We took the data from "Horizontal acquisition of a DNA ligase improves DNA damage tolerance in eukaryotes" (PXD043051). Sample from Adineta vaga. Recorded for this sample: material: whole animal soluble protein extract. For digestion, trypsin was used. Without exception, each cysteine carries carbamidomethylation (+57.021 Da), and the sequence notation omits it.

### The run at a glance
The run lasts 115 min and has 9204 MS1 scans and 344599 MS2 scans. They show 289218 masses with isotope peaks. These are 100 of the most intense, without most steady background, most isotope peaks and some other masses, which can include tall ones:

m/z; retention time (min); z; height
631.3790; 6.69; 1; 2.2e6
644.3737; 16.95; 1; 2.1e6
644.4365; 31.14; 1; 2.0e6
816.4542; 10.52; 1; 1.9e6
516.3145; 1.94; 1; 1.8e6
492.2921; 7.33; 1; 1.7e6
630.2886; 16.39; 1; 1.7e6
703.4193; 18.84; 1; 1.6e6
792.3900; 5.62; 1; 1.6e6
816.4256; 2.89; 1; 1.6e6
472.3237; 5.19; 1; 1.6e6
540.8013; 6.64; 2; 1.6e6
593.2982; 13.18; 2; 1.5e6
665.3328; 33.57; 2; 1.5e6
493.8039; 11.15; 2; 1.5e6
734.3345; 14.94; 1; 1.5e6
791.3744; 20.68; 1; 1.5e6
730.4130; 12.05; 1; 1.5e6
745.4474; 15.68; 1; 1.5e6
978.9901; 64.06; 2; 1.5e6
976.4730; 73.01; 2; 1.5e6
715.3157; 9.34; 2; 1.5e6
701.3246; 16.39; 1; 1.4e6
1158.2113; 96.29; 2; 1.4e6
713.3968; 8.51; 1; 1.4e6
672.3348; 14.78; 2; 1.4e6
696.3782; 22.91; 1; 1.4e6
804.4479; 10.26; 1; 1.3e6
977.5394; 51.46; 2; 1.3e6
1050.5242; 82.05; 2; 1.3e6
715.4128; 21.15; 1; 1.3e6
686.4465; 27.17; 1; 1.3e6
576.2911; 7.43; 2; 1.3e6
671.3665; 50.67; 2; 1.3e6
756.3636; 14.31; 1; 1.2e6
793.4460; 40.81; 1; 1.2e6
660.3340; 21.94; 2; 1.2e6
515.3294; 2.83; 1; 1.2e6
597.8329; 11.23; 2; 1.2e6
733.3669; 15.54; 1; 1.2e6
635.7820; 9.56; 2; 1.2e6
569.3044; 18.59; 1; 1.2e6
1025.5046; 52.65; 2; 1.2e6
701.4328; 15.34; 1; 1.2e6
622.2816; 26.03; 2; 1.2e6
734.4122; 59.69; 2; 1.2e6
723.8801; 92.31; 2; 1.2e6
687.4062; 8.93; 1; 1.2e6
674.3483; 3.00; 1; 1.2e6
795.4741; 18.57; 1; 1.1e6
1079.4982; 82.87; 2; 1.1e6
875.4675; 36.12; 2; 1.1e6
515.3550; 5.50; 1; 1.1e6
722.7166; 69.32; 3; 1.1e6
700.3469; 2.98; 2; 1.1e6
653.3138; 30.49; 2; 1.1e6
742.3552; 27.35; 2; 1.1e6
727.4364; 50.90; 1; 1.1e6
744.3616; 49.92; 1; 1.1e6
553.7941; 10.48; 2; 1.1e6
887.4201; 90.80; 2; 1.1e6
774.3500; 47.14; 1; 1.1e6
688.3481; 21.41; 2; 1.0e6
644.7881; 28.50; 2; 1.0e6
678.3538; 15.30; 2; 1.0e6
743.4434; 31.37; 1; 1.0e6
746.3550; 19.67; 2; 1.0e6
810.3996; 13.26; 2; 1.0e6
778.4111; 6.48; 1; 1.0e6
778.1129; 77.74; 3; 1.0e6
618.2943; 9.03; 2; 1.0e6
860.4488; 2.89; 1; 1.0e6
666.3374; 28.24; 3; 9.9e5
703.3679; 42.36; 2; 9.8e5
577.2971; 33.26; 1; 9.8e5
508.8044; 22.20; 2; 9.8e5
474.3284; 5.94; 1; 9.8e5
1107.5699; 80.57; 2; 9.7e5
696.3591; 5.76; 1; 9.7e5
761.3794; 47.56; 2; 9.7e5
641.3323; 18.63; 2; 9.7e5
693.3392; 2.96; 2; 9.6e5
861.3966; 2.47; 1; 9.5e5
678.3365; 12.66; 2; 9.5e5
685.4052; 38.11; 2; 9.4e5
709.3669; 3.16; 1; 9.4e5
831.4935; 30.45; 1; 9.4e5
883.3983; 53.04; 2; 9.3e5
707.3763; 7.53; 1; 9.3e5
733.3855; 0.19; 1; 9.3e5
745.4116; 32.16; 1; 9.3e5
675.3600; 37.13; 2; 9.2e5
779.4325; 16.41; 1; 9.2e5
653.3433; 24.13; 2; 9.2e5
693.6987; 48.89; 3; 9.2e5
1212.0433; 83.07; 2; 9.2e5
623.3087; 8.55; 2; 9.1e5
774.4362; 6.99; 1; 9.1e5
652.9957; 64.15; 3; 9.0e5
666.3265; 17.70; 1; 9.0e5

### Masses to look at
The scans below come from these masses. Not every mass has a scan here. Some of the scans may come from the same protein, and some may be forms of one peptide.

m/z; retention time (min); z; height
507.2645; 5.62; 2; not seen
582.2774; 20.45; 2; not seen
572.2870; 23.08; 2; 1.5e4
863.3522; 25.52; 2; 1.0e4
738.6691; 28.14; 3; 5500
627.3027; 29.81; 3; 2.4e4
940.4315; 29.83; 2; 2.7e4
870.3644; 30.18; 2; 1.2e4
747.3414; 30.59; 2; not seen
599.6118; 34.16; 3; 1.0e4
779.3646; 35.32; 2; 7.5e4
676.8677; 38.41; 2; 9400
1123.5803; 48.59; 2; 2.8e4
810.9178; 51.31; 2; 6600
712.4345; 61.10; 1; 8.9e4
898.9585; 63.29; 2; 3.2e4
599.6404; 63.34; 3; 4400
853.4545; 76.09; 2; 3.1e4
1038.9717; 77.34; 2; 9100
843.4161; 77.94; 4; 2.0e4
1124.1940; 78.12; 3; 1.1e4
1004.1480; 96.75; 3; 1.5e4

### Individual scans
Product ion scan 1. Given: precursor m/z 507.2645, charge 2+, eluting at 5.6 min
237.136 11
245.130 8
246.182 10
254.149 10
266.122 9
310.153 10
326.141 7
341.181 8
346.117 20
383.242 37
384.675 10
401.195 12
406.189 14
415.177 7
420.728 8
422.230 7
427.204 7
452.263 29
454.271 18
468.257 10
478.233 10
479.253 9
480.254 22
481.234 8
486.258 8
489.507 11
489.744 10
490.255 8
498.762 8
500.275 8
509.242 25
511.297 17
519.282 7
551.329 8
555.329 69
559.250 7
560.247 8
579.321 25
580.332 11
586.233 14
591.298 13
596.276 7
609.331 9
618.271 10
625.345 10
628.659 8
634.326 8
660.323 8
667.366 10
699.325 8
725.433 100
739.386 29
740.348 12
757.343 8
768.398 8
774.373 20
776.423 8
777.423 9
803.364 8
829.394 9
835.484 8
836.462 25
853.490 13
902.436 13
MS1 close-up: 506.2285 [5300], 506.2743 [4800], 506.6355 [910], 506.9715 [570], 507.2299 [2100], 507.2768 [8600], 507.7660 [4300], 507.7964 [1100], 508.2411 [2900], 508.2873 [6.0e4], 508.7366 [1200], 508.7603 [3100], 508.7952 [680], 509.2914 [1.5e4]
Annotation: 246.182 = y2 +VK, 383.242 = y3 +H, 454.271 = y4 +A, 555.329 = y5 +T, 725.433 = y7 +GI, 853.490 = y8 +Q, 346.117 = b3 +CQG, 560.247 = b5 +IT, 384.675 = b7++ +AH, 835.484 = y8-H2O, 836.462 = y8-NH3, 310.153 = TAH internal
Proposed peptide: CQGITAHVK (confidence 99%)
Source protein: Uncharacterized protein (BJG266_LOCUS12927, A0A813S8J0, Adineta steineri)

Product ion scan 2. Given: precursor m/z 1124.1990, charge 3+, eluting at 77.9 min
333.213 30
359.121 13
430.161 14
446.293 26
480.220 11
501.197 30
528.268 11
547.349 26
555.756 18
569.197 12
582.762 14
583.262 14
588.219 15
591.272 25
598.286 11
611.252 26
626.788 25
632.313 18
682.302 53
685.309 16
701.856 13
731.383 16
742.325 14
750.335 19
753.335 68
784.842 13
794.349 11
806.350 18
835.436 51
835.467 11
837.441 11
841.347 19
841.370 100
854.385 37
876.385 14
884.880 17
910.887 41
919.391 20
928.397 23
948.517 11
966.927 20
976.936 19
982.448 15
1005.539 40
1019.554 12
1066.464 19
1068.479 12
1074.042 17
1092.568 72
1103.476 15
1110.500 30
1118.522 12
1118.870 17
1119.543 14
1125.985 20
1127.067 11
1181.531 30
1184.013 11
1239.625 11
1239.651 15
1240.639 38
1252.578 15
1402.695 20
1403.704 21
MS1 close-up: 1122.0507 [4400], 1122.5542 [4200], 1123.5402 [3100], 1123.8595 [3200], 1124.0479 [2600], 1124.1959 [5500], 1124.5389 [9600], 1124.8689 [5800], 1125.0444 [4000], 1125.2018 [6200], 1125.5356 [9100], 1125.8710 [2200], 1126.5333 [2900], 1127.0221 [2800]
Annotation: 333.213 = y3 +SVK, 446.293 = y4 +I, 547.349 = y5 +T, 835.436 = y7 +CQ, 948.517 = y8 +I, 1005.539 = y9 +G, 1092.568 = y10 +S, 1239.651 = y11 +F, 1402.695 = y12 +Y, 701.856 = y12++, 480.220 = b5, 611.252 = b6 +M, 682.302 = b7 +A, 753.335 = b8 +A, 854.385 = b9 +T, 982.448 = b10 +Q, 1110.500 = b11 +Q, 555.756 = b11++, 1181.531 = b12 +A, 591.272 = b12++, 1252.578 = b13 +A, 626.788 = b13++, 841.370 = b17++, 884.880 = b18++ +S, 928.397 = b19++ +S, 1066.464 = b21++ +LY, 582.762 = b12-NH3++, 876.385 = b18-NH3++, 919.391 = b19-H2O++, 583.262 = a6, 1118.522 = precursor-NH3+++, 359.121 = DDQ internal, 1403.704 = y12 13C
Proposed peptide: (+42.01)-AAGTHMAATQQAADDQASSLYFSGICQTISVK (confidence 99%)
Source protein: Uncharacterized protein (BJG266_LOCUS12927, A0A813S8J0, Adineta steineri)

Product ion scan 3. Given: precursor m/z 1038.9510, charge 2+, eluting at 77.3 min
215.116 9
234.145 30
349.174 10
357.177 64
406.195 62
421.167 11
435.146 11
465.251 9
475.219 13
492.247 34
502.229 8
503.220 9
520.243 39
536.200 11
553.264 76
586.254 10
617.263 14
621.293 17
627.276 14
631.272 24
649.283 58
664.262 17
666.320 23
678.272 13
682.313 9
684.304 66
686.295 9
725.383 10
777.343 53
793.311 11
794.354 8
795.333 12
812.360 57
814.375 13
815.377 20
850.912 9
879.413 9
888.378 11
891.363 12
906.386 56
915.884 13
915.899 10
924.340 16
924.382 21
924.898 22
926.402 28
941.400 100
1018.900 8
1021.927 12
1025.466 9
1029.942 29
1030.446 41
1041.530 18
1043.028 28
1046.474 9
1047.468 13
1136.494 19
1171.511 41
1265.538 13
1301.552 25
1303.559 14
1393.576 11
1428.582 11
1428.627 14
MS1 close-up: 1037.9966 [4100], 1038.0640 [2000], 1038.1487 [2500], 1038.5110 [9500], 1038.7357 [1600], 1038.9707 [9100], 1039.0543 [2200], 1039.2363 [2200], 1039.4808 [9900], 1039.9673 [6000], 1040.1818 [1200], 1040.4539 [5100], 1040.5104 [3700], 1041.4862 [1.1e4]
Annotation: no assignments
Proposed peptide: no peptide assigned

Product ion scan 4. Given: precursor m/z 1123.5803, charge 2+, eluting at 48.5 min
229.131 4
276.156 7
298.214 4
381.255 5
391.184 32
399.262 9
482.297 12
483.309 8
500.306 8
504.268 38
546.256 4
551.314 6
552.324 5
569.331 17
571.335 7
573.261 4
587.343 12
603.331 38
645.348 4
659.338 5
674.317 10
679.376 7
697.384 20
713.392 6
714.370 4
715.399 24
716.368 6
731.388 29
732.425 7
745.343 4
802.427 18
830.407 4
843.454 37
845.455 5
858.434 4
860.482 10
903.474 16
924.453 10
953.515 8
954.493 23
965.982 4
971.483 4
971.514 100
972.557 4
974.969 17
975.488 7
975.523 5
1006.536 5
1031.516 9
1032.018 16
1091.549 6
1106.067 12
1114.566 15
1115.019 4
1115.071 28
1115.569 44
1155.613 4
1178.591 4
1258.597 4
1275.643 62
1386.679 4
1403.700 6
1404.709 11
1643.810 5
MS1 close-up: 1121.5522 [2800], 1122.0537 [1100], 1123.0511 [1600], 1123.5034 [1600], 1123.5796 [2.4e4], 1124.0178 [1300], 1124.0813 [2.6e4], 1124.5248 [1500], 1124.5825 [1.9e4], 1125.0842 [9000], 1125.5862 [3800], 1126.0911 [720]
Annotation: 276.156 = y2 +EK, 391.184 = y3 +D, 504.268 = y4 +L, 603.331 = y5 +V, 731.388 = y6 +Q, 802.427 = y7 +A, 903.474 = y8 +T, 1091.549 = y10 +ST, 1178.591 = y11 +S, 1275.643 = y12 +P, 1403.700 = y13 +Q, 830.407 = y15++ +QQ, 924.453 = y17++ +TS, 974.969 = y18++ +T, 1031.516 = y19++ +L, 298.214 = b3 +ALL, 399.262 = b4 +T, 500.306 = b5 +T, 587.343 = b6 +S, 715.399 = b7 +Q, 843.454 = b8 +Q, 971.514 = b9 +Q, 1155.613 = b11 +PS, 1643.810 = b16, 713.392 = y6-H2O, 714.370 = y6-NH3, 1258.597 = y12-NH3, 1386.679 = y13-NH3, 965.982 = y18-H2O++, 381.255 = b4-H2O, 482.297 = b5-H2O, 569.331 = b6-H2O, 697.384 = b7-H2O, 953.515 = b9-H2O, 954.493 = b9-NH3, 1114.566 = precursor-H2O++, 1115.071 = precursor-NH3++, 1032.018 = y19++ 13C, 1115.569 = precursor-NH3++ 13C, 1404.709 = y13 13C
Proposed peptide: ALLTTSQQQPSSTTAQVLDEK (confidence 99%)
Source protein: Uncharacterized protein (BJG266_LOCUS12927, A0A813S8J0, Adineta steineri)

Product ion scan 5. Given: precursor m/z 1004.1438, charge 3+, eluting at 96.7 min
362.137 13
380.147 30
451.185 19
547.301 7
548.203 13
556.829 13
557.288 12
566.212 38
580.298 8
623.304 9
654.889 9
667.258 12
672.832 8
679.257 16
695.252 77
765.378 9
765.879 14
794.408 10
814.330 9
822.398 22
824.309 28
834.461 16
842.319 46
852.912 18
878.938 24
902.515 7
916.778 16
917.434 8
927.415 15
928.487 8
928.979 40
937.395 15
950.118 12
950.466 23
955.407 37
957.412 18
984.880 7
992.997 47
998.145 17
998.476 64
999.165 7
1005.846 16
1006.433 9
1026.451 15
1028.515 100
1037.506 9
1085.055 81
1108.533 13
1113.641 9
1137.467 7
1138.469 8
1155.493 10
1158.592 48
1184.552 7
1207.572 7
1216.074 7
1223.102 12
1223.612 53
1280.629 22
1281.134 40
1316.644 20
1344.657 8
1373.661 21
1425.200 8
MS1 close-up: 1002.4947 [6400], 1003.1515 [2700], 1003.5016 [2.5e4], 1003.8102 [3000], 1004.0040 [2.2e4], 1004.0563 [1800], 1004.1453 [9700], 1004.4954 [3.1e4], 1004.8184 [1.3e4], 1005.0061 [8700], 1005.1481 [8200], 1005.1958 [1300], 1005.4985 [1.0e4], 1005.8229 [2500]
Annotation: no assignments
Proposed peptide: no peptide assigned

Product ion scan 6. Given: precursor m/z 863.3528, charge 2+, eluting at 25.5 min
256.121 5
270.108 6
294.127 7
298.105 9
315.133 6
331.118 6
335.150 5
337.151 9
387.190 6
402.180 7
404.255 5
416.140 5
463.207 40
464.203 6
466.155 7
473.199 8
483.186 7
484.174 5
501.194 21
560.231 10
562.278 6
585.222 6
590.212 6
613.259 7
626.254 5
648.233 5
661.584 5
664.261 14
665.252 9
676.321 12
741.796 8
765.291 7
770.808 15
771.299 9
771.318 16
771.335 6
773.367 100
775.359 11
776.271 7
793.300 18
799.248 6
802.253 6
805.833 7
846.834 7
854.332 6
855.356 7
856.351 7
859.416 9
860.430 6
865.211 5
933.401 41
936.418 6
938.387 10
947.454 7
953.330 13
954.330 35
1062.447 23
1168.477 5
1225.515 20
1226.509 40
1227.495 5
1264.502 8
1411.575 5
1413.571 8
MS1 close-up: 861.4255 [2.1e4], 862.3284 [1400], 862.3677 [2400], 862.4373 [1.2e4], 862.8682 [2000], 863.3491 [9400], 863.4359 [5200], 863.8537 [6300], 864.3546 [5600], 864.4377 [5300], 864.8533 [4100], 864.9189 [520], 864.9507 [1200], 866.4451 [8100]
Annotation: 335.150 = y2 +CR, 463.207 = y3 +Q, 562.278 = y4 +V, 676.321 = y5 +N, 773.367 = y6 +P, 933.401 = y7 +C, 1062.447 = y8 +E, 1225.515 = y9 +Y, 613.259 = y9++, 1411.575 = y11 +GE, 770.808 = y12++ +E, 315.133 = b3 +NAE, 501.194 = b5 +GE, 664.261 = b6 +Y, 793.300 = b7 +E, 953.330 = b8 +C, 298.105 = b3-NH3, 483.186 = b5-H2O, 776.271 = b7-NH3, 473.199 = a5
Proposed peptide: NAEGEYECPNVQCR (confidence 99%)
Source protein: Uncharacterized protein (BJG266_LOCUS12927, A0A813S8J0, Adineta steineri)

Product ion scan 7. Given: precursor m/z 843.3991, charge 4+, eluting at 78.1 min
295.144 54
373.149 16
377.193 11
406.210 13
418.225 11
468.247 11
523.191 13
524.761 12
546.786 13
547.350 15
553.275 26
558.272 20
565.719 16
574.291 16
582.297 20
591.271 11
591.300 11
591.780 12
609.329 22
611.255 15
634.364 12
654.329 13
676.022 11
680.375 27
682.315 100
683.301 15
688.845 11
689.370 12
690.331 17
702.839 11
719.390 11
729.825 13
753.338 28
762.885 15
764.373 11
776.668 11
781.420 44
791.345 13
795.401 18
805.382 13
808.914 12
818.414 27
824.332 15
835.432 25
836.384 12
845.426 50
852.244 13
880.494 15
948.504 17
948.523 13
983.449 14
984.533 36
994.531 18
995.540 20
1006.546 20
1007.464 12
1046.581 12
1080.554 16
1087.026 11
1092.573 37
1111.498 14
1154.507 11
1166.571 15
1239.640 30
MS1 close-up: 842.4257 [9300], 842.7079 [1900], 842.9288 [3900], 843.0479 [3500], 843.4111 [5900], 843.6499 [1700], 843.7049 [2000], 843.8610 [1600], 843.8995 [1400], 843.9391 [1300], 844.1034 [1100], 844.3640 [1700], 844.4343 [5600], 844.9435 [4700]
Same neutral mass as scan 2, in a different charge state and at about the same time. Recurring here: scan 2's b6, b8, b12++, y5, y7, y8, y10 and y11.
Annotation: 547.350 = y5, 835.432 = y7 +CQ, 418.225 = y7++, 948.523 = y8 +I, 1092.573 = y10 +SG, 546.786 = y10++, 1239.640 = y11 +F, 845.426 = y15++, 611.255 = b6, 753.338 = b8 +AA, 591.271 = b12++, 818.414 = y7-NH3, 1087.026 = y20-NH3++, 836.384 = b9-H2O
Proposed peptide: (+42.01)-AAGTHMAATQQAADDQASSLYFSGICQTISVK (confidence 90%)
Source protein: Uncharacterized protein (BJG266_LOCUS12927, A0A813S8J0, Adineta steineri)

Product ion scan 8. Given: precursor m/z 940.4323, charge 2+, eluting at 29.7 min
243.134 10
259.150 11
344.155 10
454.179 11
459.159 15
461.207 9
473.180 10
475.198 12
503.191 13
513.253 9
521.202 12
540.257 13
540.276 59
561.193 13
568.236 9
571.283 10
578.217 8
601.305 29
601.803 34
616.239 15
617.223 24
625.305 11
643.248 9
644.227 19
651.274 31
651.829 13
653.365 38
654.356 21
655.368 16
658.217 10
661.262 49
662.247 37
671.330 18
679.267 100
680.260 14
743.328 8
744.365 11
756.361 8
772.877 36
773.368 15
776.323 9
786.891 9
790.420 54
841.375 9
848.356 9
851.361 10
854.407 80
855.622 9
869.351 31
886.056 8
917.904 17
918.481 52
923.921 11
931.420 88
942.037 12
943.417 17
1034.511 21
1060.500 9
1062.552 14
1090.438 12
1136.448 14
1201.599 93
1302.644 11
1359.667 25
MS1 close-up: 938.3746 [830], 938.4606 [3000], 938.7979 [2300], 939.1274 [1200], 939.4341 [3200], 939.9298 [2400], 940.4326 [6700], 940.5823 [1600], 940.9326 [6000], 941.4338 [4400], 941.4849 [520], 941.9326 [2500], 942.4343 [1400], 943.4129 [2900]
Annotation: 540.276 = y4, 653.365 = y5 +L, 790.420 = y6 +H, 918.481 = y7 +Q, 1201.599 = y10 +PAD, 601.305 = y10++, 1302.644 = y11 +T, 651.829 = y11++, 1359.667 = y12 +G, 744.365 = y13++ +Q, 772.877 = y14++ +G, 854.407 = y15++ +Y, 521.202 = b5, 578.217 = b6 +G, 679.267 = b7 +T, 776.323 = b8 +P, 1090.438 = b11 +ADQ, 671.330 = y12-H2O++, 503.191 = b5-H2O, 561.193 = b6-NH3, 661.262 = b7-H2O, 662.247 = b7-NH3, 743.328 = b14-H2O++, 651.274 = a7, 931.420 = precursor-H2O++, 344.155 = GQGT internal, 601.803 = y10++ 13C
Proposed peptide: GDYGQGTPADQHLYTTR (confidence 99%)
Source protein: a variant or close relative of MICOS complex subunit (EDS130_LOCUS19719, A0A814NRQ9, Adineta ricciae)

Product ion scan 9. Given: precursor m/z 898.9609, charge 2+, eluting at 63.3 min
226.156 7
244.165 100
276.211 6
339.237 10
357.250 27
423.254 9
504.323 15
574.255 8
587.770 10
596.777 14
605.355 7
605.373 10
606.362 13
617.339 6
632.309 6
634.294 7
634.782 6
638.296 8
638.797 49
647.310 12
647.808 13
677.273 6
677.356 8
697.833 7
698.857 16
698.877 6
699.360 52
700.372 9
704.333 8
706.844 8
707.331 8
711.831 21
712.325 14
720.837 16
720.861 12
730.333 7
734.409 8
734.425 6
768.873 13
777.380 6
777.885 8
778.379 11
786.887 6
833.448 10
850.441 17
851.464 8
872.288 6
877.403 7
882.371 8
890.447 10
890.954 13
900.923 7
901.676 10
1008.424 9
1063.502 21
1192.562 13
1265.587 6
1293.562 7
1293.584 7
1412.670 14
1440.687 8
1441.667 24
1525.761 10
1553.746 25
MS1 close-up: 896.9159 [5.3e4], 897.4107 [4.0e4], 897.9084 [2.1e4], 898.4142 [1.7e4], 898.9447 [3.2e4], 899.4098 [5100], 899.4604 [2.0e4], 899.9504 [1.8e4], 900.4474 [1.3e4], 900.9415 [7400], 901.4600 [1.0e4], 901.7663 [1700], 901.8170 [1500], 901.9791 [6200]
Annotation: 244.165 = y2 +PK, 357.250 = y3 +L, 504.323 = y4 +F, 605.373 = y5 +T, 734.409 = y6 +E, 617.339 = y10++, 698.857 = y11++ +Y, 677.356 = b6, 833.448 = b7 +R, 1063.502 = b9 +DD, 1192.562 = b10 +E, 596.777 = b10++, 1293.584 = b11 +T, 647.310 = b11++, 1440.687 = b12 +F, 720.837 = b12++, 1553.746 = b13 +L, 777.380 = b13++, 226.156 = y2-H2O, 339.237 = y3-H2O, 587.770 = b10-H2O++, 638.296 = b11-H2O++, 638.797 = b11-NH3++, 711.831 = b12-H2O++, 712.325 = b12-NH3++, 768.873 = b13-NH3++, 1412.670 = a12, 1525.761 = a13, 890.447 = precursor-NH3++, 647.808 = b11++ 13C, 777.885 = b13++ 13C, 890.954 = precursor-NH3++ 13C
Proposed peptide: ATIDYIRDDETFLPK (confidence 99%)
Source protein: MICOS complex subunit (EDS130_LOCUS19719, A0A814NRQ9, Adineta ricciae)

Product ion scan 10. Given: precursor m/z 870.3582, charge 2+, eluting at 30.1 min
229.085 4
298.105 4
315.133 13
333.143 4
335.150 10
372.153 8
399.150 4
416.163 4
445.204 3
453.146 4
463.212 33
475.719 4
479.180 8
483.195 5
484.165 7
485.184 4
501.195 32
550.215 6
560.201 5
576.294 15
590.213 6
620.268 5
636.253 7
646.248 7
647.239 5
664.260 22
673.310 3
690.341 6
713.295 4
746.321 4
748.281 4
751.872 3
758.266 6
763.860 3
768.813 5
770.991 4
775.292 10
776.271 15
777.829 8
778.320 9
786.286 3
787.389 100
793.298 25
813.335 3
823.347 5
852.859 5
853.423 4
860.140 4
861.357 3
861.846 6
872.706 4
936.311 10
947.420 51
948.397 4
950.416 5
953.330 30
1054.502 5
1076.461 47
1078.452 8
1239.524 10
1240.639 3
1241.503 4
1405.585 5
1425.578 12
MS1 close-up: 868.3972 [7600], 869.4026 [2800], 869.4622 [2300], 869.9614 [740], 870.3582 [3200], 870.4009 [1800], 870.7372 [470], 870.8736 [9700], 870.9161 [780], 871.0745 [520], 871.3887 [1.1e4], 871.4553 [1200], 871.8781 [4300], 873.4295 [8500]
Annotation: no assignments
Proposed peptide: not identified

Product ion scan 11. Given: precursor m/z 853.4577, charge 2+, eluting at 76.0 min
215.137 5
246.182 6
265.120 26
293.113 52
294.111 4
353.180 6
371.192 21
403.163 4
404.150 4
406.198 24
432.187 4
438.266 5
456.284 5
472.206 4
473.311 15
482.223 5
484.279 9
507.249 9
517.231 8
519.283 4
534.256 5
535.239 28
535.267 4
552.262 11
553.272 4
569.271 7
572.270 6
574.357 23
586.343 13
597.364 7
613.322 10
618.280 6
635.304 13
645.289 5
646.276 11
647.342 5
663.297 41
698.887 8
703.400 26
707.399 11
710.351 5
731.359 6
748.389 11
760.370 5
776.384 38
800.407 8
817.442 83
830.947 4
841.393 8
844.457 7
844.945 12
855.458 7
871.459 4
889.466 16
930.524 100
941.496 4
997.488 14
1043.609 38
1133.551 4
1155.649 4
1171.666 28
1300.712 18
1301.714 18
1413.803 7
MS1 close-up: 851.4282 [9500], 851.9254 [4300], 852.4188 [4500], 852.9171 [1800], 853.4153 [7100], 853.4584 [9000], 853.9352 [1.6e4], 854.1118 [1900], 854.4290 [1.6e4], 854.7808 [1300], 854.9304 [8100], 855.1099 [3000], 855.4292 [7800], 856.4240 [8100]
Annotation: 246.182 = y2 +VK, 473.311 = y4 +NI, 574.357 = y5 +T, 703.400 = y6 +E, 817.442 = y7 +N, 930.524 = y8 +I, 1043.609 = y9 +L, 1171.666 = y10 +Q, 586.343 = y10++, 1300.712 = y11 +E, 1413.803 = y12 +I, 707.399 = y12++, 293.113 = b2 +YE, 406.198 = b3 +I, 535.239 = b4 +E, 663.297 = b5 +Q, 776.384 = b6 +L, 889.466 = b7 +I, 456.284 = y4-NH3, 800.407 = y7-NH3, 698.887 = y12-NH3++, 517.231 = b4-H2O, 645.289 = b5-H2O, 646.276 = b5-NH3, 871.459 = b7-H2O, 265.120 = a2, 507.249 = a4, 635.304 = a5, 748.389 = a6, 844.457 = precursor-H2O++, 844.945 = precursor-NH3++, 353.180 = IEQ-H2O internal, 371.192 = IEQ internal, 484.279 = IEQL internal, 1301.714 = y11 13C
Proposed peptide: YEIEQLINETNIVK (confidence 99%)
Source protein: Uncharacterized protein (BJG266_LOCUS12927, A0A813S8J0, Adineta steineri)

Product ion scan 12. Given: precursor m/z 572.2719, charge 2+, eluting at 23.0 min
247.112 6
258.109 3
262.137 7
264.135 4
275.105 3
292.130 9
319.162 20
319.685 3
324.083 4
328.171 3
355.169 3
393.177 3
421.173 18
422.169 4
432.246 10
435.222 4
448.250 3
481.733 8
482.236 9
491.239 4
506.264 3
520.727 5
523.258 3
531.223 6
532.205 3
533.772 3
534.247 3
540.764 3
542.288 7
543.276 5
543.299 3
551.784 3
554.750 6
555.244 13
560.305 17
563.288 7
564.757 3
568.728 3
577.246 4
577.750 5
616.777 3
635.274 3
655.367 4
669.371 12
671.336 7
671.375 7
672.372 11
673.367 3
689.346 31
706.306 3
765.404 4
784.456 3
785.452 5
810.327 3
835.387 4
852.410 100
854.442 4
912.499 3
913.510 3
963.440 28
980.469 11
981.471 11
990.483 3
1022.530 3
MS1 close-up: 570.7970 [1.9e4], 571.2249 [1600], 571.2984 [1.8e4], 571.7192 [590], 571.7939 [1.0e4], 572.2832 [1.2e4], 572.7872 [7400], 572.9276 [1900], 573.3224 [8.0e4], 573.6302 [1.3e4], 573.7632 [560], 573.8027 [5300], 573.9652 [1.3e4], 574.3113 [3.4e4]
Annotation: 262.137 = y2 +DK, 319.162 = y3 +G, 432.246 = y4 +I, 560.305 = y5 +Q, 689.346 = y6 +E, 852.410 = y7 +Y, 980.469 = y8 +Q, 292.130 = b2 +YQ, 542.288 = y5-H2O, 543.276 = y5-NH3, 671.336 = y6-H2O, 835.387 = y7-NH3, 963.440 = y8-NH3, 481.733 = y8-H2O++, 275.105 = b2-NH3, 264.135 = a2, 258.109 = EQ internal, 421.173 = QYE internal, 482.236 = y8-H2O++ 13C, 981.471 = y8 13C
Proposed peptide: YQYEQIGDK (confidence 99%)
Source protein: UBX domain-containing protein (BJG266_LOCUS12274, A0A814BW08, Adineta steineri)

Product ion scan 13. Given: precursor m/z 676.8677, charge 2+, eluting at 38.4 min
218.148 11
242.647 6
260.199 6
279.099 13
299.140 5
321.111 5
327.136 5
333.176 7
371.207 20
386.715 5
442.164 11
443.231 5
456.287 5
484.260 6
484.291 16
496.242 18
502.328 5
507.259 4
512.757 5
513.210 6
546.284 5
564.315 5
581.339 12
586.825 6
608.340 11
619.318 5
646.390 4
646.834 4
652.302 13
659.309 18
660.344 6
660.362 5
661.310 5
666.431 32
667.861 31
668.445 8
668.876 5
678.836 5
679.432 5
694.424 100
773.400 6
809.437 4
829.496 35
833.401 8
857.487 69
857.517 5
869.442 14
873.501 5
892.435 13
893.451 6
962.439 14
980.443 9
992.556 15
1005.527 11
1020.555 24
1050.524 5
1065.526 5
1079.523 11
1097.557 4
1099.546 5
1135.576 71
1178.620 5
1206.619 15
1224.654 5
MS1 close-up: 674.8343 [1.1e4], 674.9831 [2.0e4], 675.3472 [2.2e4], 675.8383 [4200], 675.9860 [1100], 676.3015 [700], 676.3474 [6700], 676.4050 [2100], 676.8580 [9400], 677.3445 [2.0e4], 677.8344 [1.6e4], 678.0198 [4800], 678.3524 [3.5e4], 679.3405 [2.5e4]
Annotation: 218.148 = y2 +AK, 333.176 = y3 +D, 496.242 = y4 +Y, 659.309 = y5 +Y, 869.442 = y7 +PI, 1097.557 = y9 +DL, 371.207 = b3 +VRD, 484.291 = b4 +L, 581.339 = b5 +P, 694.424 = b6 +I, 857.487 = b7 +Y, 1020.555 = b8 +Y, 1135.576 = b9 +D, 1206.619 = b10 +A, 1079.523 = y9-H2O, 564.315 = b5-NH3, 666.431 = a6, 829.496 = a7, 992.556 = a8, 1178.620 = a10, 667.861 = precursor-H2O++, 279.099 = YD internal, 299.140 = YY-CO internal, 327.136 = YY internal, 442.164 = YYD internal, 652.302 = PIYYD internal
Proposed peptide: VRDLPIYYDAK (confidence 99%)
Source protein: MICOS complex subunit (EDS130_LOCUS19719, A0A814NRQ9, Adineta ricciae)

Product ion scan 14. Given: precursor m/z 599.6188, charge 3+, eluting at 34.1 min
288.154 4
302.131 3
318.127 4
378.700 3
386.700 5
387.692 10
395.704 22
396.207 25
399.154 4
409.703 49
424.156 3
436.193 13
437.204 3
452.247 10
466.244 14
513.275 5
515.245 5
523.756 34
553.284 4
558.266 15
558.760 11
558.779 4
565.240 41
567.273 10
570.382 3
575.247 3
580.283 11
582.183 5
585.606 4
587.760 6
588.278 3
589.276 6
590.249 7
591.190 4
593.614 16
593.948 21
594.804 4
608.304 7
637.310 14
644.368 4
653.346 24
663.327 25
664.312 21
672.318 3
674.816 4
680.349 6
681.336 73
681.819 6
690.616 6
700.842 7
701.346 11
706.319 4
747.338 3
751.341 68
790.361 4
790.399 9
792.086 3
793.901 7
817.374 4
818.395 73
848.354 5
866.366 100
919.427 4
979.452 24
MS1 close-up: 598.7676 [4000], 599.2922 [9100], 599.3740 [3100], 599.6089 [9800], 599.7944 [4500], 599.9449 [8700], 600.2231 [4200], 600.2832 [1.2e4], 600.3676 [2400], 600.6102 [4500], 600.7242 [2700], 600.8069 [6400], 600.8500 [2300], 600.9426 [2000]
Annotation: 436.193 = y3 +TCR, 565.240 = y4 +E, 664.312 = y5 +V, 751.341 = y6 +S, 866.366 = y7 +D, 979.452 = y8 +I, 558.760 = y9++ +H, 747.338 = y12++ +EFT, 580.283 = b4, 681.336 = b5 +T, 818.395 = b6 +H, 409.703 = b6++, 466.244 = b7++ +I, 523.756 = b8++ +D, 567.273 = b9++ +S, 318.127 = y2-NH3, 848.354 = y7-H2O, 663.327 = b5-H2O, 515.245 = b8-NH3++, 558.266 = b9-H2O++, 672.318 = b11-H2O++, 790.399 = a6, 593.614 = precursor-H2O+++, 593.948 = precursor-NH3+++
Proposed peptide: FREFTHIDSVETCR (confidence 99%)
Source protein: UBX domain-containing protein (BJG266_LOCUS12274, A0A814BW08, Adineta steineri)

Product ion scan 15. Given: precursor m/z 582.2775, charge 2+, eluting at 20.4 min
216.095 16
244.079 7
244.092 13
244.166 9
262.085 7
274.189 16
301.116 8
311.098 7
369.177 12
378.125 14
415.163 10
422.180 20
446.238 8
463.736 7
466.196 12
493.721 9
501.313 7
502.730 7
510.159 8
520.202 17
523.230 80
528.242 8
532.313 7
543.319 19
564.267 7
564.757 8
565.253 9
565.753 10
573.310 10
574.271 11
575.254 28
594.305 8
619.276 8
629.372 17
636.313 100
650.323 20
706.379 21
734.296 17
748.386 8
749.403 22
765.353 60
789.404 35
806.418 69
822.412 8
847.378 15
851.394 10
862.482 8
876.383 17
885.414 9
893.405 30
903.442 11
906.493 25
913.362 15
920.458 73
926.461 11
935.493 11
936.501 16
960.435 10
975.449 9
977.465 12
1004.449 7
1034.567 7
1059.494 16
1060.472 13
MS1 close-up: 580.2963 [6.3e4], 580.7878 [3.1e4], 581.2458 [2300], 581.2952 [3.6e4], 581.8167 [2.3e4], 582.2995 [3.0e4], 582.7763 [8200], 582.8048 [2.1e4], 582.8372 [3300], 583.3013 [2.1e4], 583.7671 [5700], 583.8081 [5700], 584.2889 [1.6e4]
Annotation: 422.180 = y3 +CSR, 523.230 = y4 +T, 636.313 = y5 +L, 749.403 = y6 +L, 806.418 = y7 +G, 920.458 = y8 +N, 244.092 = b2 +NE, 415.163 = b4 +NG, 528.242 = b5 +L, 619.276 = y5-NH3, 789.404 = y7-NH3, 903.442 = y8-NH3, 216.095 = a2, 262.085 = TC internal, 301.116 = ENG internal
Proposed peptide: NENGLLTCSR (confidence 99%)
Source protein: Uncharacterized protein (BJG266_LOCUS12927, A0A813S8J0, Adineta steineri)

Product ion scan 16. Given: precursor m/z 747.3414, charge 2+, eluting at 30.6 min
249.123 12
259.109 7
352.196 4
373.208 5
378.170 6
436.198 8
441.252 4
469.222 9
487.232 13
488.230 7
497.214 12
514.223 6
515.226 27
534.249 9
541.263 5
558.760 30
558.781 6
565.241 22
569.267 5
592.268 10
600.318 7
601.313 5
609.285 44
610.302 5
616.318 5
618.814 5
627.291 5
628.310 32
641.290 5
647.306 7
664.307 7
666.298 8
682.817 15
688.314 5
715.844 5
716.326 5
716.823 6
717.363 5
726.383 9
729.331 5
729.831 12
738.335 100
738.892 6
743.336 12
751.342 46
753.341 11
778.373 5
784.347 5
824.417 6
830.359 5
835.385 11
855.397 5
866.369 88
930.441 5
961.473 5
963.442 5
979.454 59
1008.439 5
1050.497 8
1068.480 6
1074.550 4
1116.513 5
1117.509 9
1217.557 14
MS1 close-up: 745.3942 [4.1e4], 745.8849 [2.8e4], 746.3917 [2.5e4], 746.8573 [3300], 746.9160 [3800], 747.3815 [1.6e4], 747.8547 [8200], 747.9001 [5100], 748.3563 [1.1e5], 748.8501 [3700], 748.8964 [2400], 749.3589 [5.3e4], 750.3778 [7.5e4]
Relative to scan 14, this peptide measures about 303.17 Da lighter. Recurring here: that scan's y3, y4, y5, y6, y7, y8 and y9++. Moved by the same mass: scan 14's b5 to 378.170 (b3 here), b6 to 515.226 (b4 here).
Annotation: 436.198 = y3 +TCR, 565.241 = y4 +E, 664.307 = y5 +V, 751.342 = y6 +S, 866.369 = y7 +D, 979.454 = y8 +I, 1116.513 = y9 +H, 558.760 = y9++, 1217.557 = y10 +T, 609.285 = y10++, 682.817 = y11++ +F, 378.170 = b3 +EFT, 515.226 = b4 +H, 628.310 = b5 +I, 743.336 = b6 +D, 259.109 = b2-H2O, 497.214 = b4-H2O, 610.302 = b5-H2O, 249.123 = a2, 487.232 = a4, 600.318 = a5, 738.335 = precursor-H2O++, 352.196 = THI internal
Proposed peptide: EFTHIDSVETCR (confidence 99%)
Source protein: UBX domain-containing protein (BJG266_LOCUS12274, A0A814BW08, Adineta steineri)

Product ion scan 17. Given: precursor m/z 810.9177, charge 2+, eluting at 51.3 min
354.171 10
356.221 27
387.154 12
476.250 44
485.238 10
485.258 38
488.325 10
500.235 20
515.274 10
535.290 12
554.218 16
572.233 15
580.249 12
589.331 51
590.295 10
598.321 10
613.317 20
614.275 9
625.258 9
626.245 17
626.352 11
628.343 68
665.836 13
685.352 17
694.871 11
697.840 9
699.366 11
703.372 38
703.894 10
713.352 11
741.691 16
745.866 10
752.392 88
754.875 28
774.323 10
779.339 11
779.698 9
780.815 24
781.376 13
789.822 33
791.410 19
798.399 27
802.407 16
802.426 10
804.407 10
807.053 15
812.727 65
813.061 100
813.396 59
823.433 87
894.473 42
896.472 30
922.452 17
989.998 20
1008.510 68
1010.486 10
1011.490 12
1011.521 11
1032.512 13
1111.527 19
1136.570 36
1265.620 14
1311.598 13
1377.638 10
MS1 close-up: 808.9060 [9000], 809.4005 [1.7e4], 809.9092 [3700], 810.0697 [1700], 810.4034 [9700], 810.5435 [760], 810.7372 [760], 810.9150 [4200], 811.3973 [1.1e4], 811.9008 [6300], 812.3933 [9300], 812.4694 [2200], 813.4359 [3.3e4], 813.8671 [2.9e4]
Annotation: 476.250 = y4, 589.331 = y5 +L, 752.392 = y6 +Y, 823.433 = y7 +A, 894.473 = y8 +A, 1008.510 = y9 +N, 1136.570 = y10 +Q, 1265.620 = y11 +E, 697.840 = y12++ +E, 356.221 = b3 +LLE, 485.258 = b4 +E, 613.317 = b5 +Q, 798.399 = b7 +NA, 1032.512 = b9 +AY, 1377.638 = y12-NH3, 745.866 = y13-NH3++, 781.376 = b7-NH3, 802.407 = precursor-NH3++, 387.154 = EEQ internal, 500.235 = LEEQ internal
Proposed peptide: LLEEQNAAYLDSVR (confidence 99%)
Source protein: UBX domain-containing protein (BJG266_LOCUS12274, A0A814BW08, Adineta steineri)

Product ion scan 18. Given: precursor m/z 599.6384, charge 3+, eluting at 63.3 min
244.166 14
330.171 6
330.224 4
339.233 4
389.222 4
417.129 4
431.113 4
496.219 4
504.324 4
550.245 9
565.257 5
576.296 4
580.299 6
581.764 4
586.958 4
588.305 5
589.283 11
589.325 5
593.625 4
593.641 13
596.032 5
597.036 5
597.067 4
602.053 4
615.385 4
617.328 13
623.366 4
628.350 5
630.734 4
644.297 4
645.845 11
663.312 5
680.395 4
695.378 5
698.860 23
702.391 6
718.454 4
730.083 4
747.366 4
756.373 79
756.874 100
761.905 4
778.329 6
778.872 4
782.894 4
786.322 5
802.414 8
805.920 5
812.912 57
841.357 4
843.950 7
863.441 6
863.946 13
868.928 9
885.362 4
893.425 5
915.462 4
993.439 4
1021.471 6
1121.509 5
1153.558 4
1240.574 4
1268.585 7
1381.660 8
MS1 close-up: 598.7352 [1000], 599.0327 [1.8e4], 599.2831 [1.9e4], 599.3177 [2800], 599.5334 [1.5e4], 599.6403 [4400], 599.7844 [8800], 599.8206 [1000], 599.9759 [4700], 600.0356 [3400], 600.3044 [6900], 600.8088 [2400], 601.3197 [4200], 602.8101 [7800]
The same neutral mass as scan 9, at another charge and at about the same time. The peaks in common include that scan's y2, y4, y10++ and y11++.
Annotation: 244.166 = y2 +PK, 504.324 = y4 +FL, 617.328 = y10++, 698.860 = y11++ +Y, 756.373 = y12++ +D, 812.912 = y13++ +I, 863.441 = y14++ +T, 747.366 = y12-H2O++, 593.641 = precursor-H2O+++, 756.874 = y12++ 13C
Proposed peptide: ATIDYIRDDETFLPK (confidence 99%)
Source protein: MICOS complex subunit (EDS130_LOCUS19719, A0A814NRQ9, Adineta ricciae)

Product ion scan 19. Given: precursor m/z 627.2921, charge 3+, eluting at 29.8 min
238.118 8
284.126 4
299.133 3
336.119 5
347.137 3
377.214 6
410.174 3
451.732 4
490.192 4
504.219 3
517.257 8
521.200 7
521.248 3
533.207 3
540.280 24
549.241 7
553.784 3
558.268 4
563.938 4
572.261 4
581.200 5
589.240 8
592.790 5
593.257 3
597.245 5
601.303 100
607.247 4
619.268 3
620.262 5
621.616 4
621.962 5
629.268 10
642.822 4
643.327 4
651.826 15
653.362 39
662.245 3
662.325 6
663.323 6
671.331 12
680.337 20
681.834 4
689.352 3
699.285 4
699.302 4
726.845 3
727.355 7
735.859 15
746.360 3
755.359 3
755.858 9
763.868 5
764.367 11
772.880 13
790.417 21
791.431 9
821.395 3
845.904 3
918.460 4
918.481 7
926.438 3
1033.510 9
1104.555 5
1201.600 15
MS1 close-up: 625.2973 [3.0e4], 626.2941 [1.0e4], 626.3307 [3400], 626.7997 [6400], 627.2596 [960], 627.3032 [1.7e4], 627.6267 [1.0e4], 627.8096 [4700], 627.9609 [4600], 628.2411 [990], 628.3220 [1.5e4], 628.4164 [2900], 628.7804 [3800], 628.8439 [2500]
The same neutral mass as scan 8, at another charge and at about the same time. Shared peaks include that scan's y4, y5, y6, y7, y10, y10++, y11++ and y14++.
Annotation: 377.214 = y3 +TTR, 540.280 = y4 +Y, 653.362 = y5 +L, 790.417 = y6 +H, 918.481 = y7 +Q, 1033.510 = y8 +D, 517.257 = y8++, 1104.555 = y9 +A, 1201.600 = y10 +P, 601.303 = y10++, 651.826 = y11++ +T, 680.337 = y12++ +G, 772.880 = y14++ +GQ, 336.119 = b3 +GDY, 521.200 = b5 +GQ, 592.790 = y10-NH3++, 642.822 = y11-H2O++, 671.331 = y12-H2O++, 735.859 = y13-NH3++, 763.868 = y14-H2O++, 764.367 = y14-NH3++, 845.904 = y15-NH3++, 662.245 = b7-NH3, 621.616 = precursor-NH3+++, 284.126 = PAD internal, 549.241 = PADQH internal, 662.325 = PADQHL internal, 643.327 = y11-H2O++ 13C
Proposed peptide: GDYGQGTPADQHLYTTR (confidence 99%)
Source protein: a variant or close relative of MICOS complex subunit (EDS130_LOCUS19719, A0A814NRQ9, Adineta ricciae)

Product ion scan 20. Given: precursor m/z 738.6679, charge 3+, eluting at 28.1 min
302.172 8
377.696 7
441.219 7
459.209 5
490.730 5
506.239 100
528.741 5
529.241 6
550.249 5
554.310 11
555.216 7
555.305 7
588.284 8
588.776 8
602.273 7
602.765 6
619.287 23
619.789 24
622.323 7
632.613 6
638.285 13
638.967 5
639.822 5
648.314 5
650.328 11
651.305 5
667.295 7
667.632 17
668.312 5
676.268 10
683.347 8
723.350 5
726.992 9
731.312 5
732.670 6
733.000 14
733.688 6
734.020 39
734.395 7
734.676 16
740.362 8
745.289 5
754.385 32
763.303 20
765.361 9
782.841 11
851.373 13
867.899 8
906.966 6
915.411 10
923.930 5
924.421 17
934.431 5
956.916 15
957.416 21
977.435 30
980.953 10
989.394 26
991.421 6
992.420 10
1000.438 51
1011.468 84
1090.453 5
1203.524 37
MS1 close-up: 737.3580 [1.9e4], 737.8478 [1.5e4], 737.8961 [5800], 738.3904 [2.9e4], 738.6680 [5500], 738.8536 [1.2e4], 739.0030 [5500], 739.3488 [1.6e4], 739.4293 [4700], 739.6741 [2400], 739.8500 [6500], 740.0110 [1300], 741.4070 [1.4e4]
Annotation: no assignments
Proposed peptide: none found

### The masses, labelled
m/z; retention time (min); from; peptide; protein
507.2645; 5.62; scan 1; CQGITAHVK; Uncharacterized protein (A0A813S8J0)
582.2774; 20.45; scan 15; NENGLLTCSR; Uncharacterized protein (A0A813S8J0)
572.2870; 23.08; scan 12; YQYEQIGDK; UBX domain-containing protein (A0A814BW08)
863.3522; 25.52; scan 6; NAEGEYECPNVQCR; Uncharacterized protein (A0A813S8J0)
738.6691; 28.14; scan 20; not assigned; -
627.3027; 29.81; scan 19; GDYGQGTPADQHLYTTR; a variant or close relative of MICOS complex subunit (A0A814NRQ9)
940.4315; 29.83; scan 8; GDYGQGTPADQHLYTTR; a variant or close relative of MICOS complex subunit (A0A814NRQ9)
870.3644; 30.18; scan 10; not assigned; -
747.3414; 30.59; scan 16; EFTHIDSVETCR; UBX domain-containing protein (A0A814BW08)
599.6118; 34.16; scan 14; FREFTHIDSVETCR; UBX domain-containing protein (A0A814BW08)
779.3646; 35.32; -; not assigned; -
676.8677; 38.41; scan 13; VRDLPIYYDAK; MICOS complex subunit (A0A814NRQ9)
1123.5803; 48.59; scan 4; ALLTTSQQQPSSTTAQVLDEK; Uncharacterized protein (A0A813S8J0)
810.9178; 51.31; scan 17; LLEEQNAAYLDSVR; UBX domain-containing protein (A0A814BW08)
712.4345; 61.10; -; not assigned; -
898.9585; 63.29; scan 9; ATIDYIRDDETFLPK; MICOS complex subunit (A0A814NRQ9)
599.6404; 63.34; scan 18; ATIDYIRDDETFLPK; MICOS complex subunit (A0A814NRQ9)
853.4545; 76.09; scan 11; YEIEQLINETNIVK; Uncharacterized protein (A0A813S8J0)
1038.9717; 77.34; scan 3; not assigned; -
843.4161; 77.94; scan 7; (+42.01)-AAGTHMAATQQAADDQASSLYFSGICQTISVK; Uncharacterized protein (A0A813S8J0)
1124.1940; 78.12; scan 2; (+42.01)-AAGTHMAATQQAADDQASSLYFSGICQTISVK; Uncharacterized protein (A0A813S8J0)
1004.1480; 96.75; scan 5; not assigned; -

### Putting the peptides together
- Scans 1, 2, 4, 6, 7, 11 and 15: 6 peptides of Uncharacterized protein (BJG266_LOCUS12927, A0A813S8J0, Adineta steineri). These scans cover residues 2-33, 38-47, 74-87, 92-112, 256-269 and 274-282 of its 299 residues.
- Scans 8, 9, 13, 18 and 19: 3 peptides of MICOS complex subunit (EDS130_LOCUS19719, A0A814NRQ9, Adineta ricciae) or of its close relatives.
- Scans 12, 14, 16 and 17: 4 peptides of UBX domain-containing protein (BJG266_LOCUS12274, A0A814BW08, Adineta steineri). These scans cover residues 17-30, 312-325 and 435-443 of its 466 residues.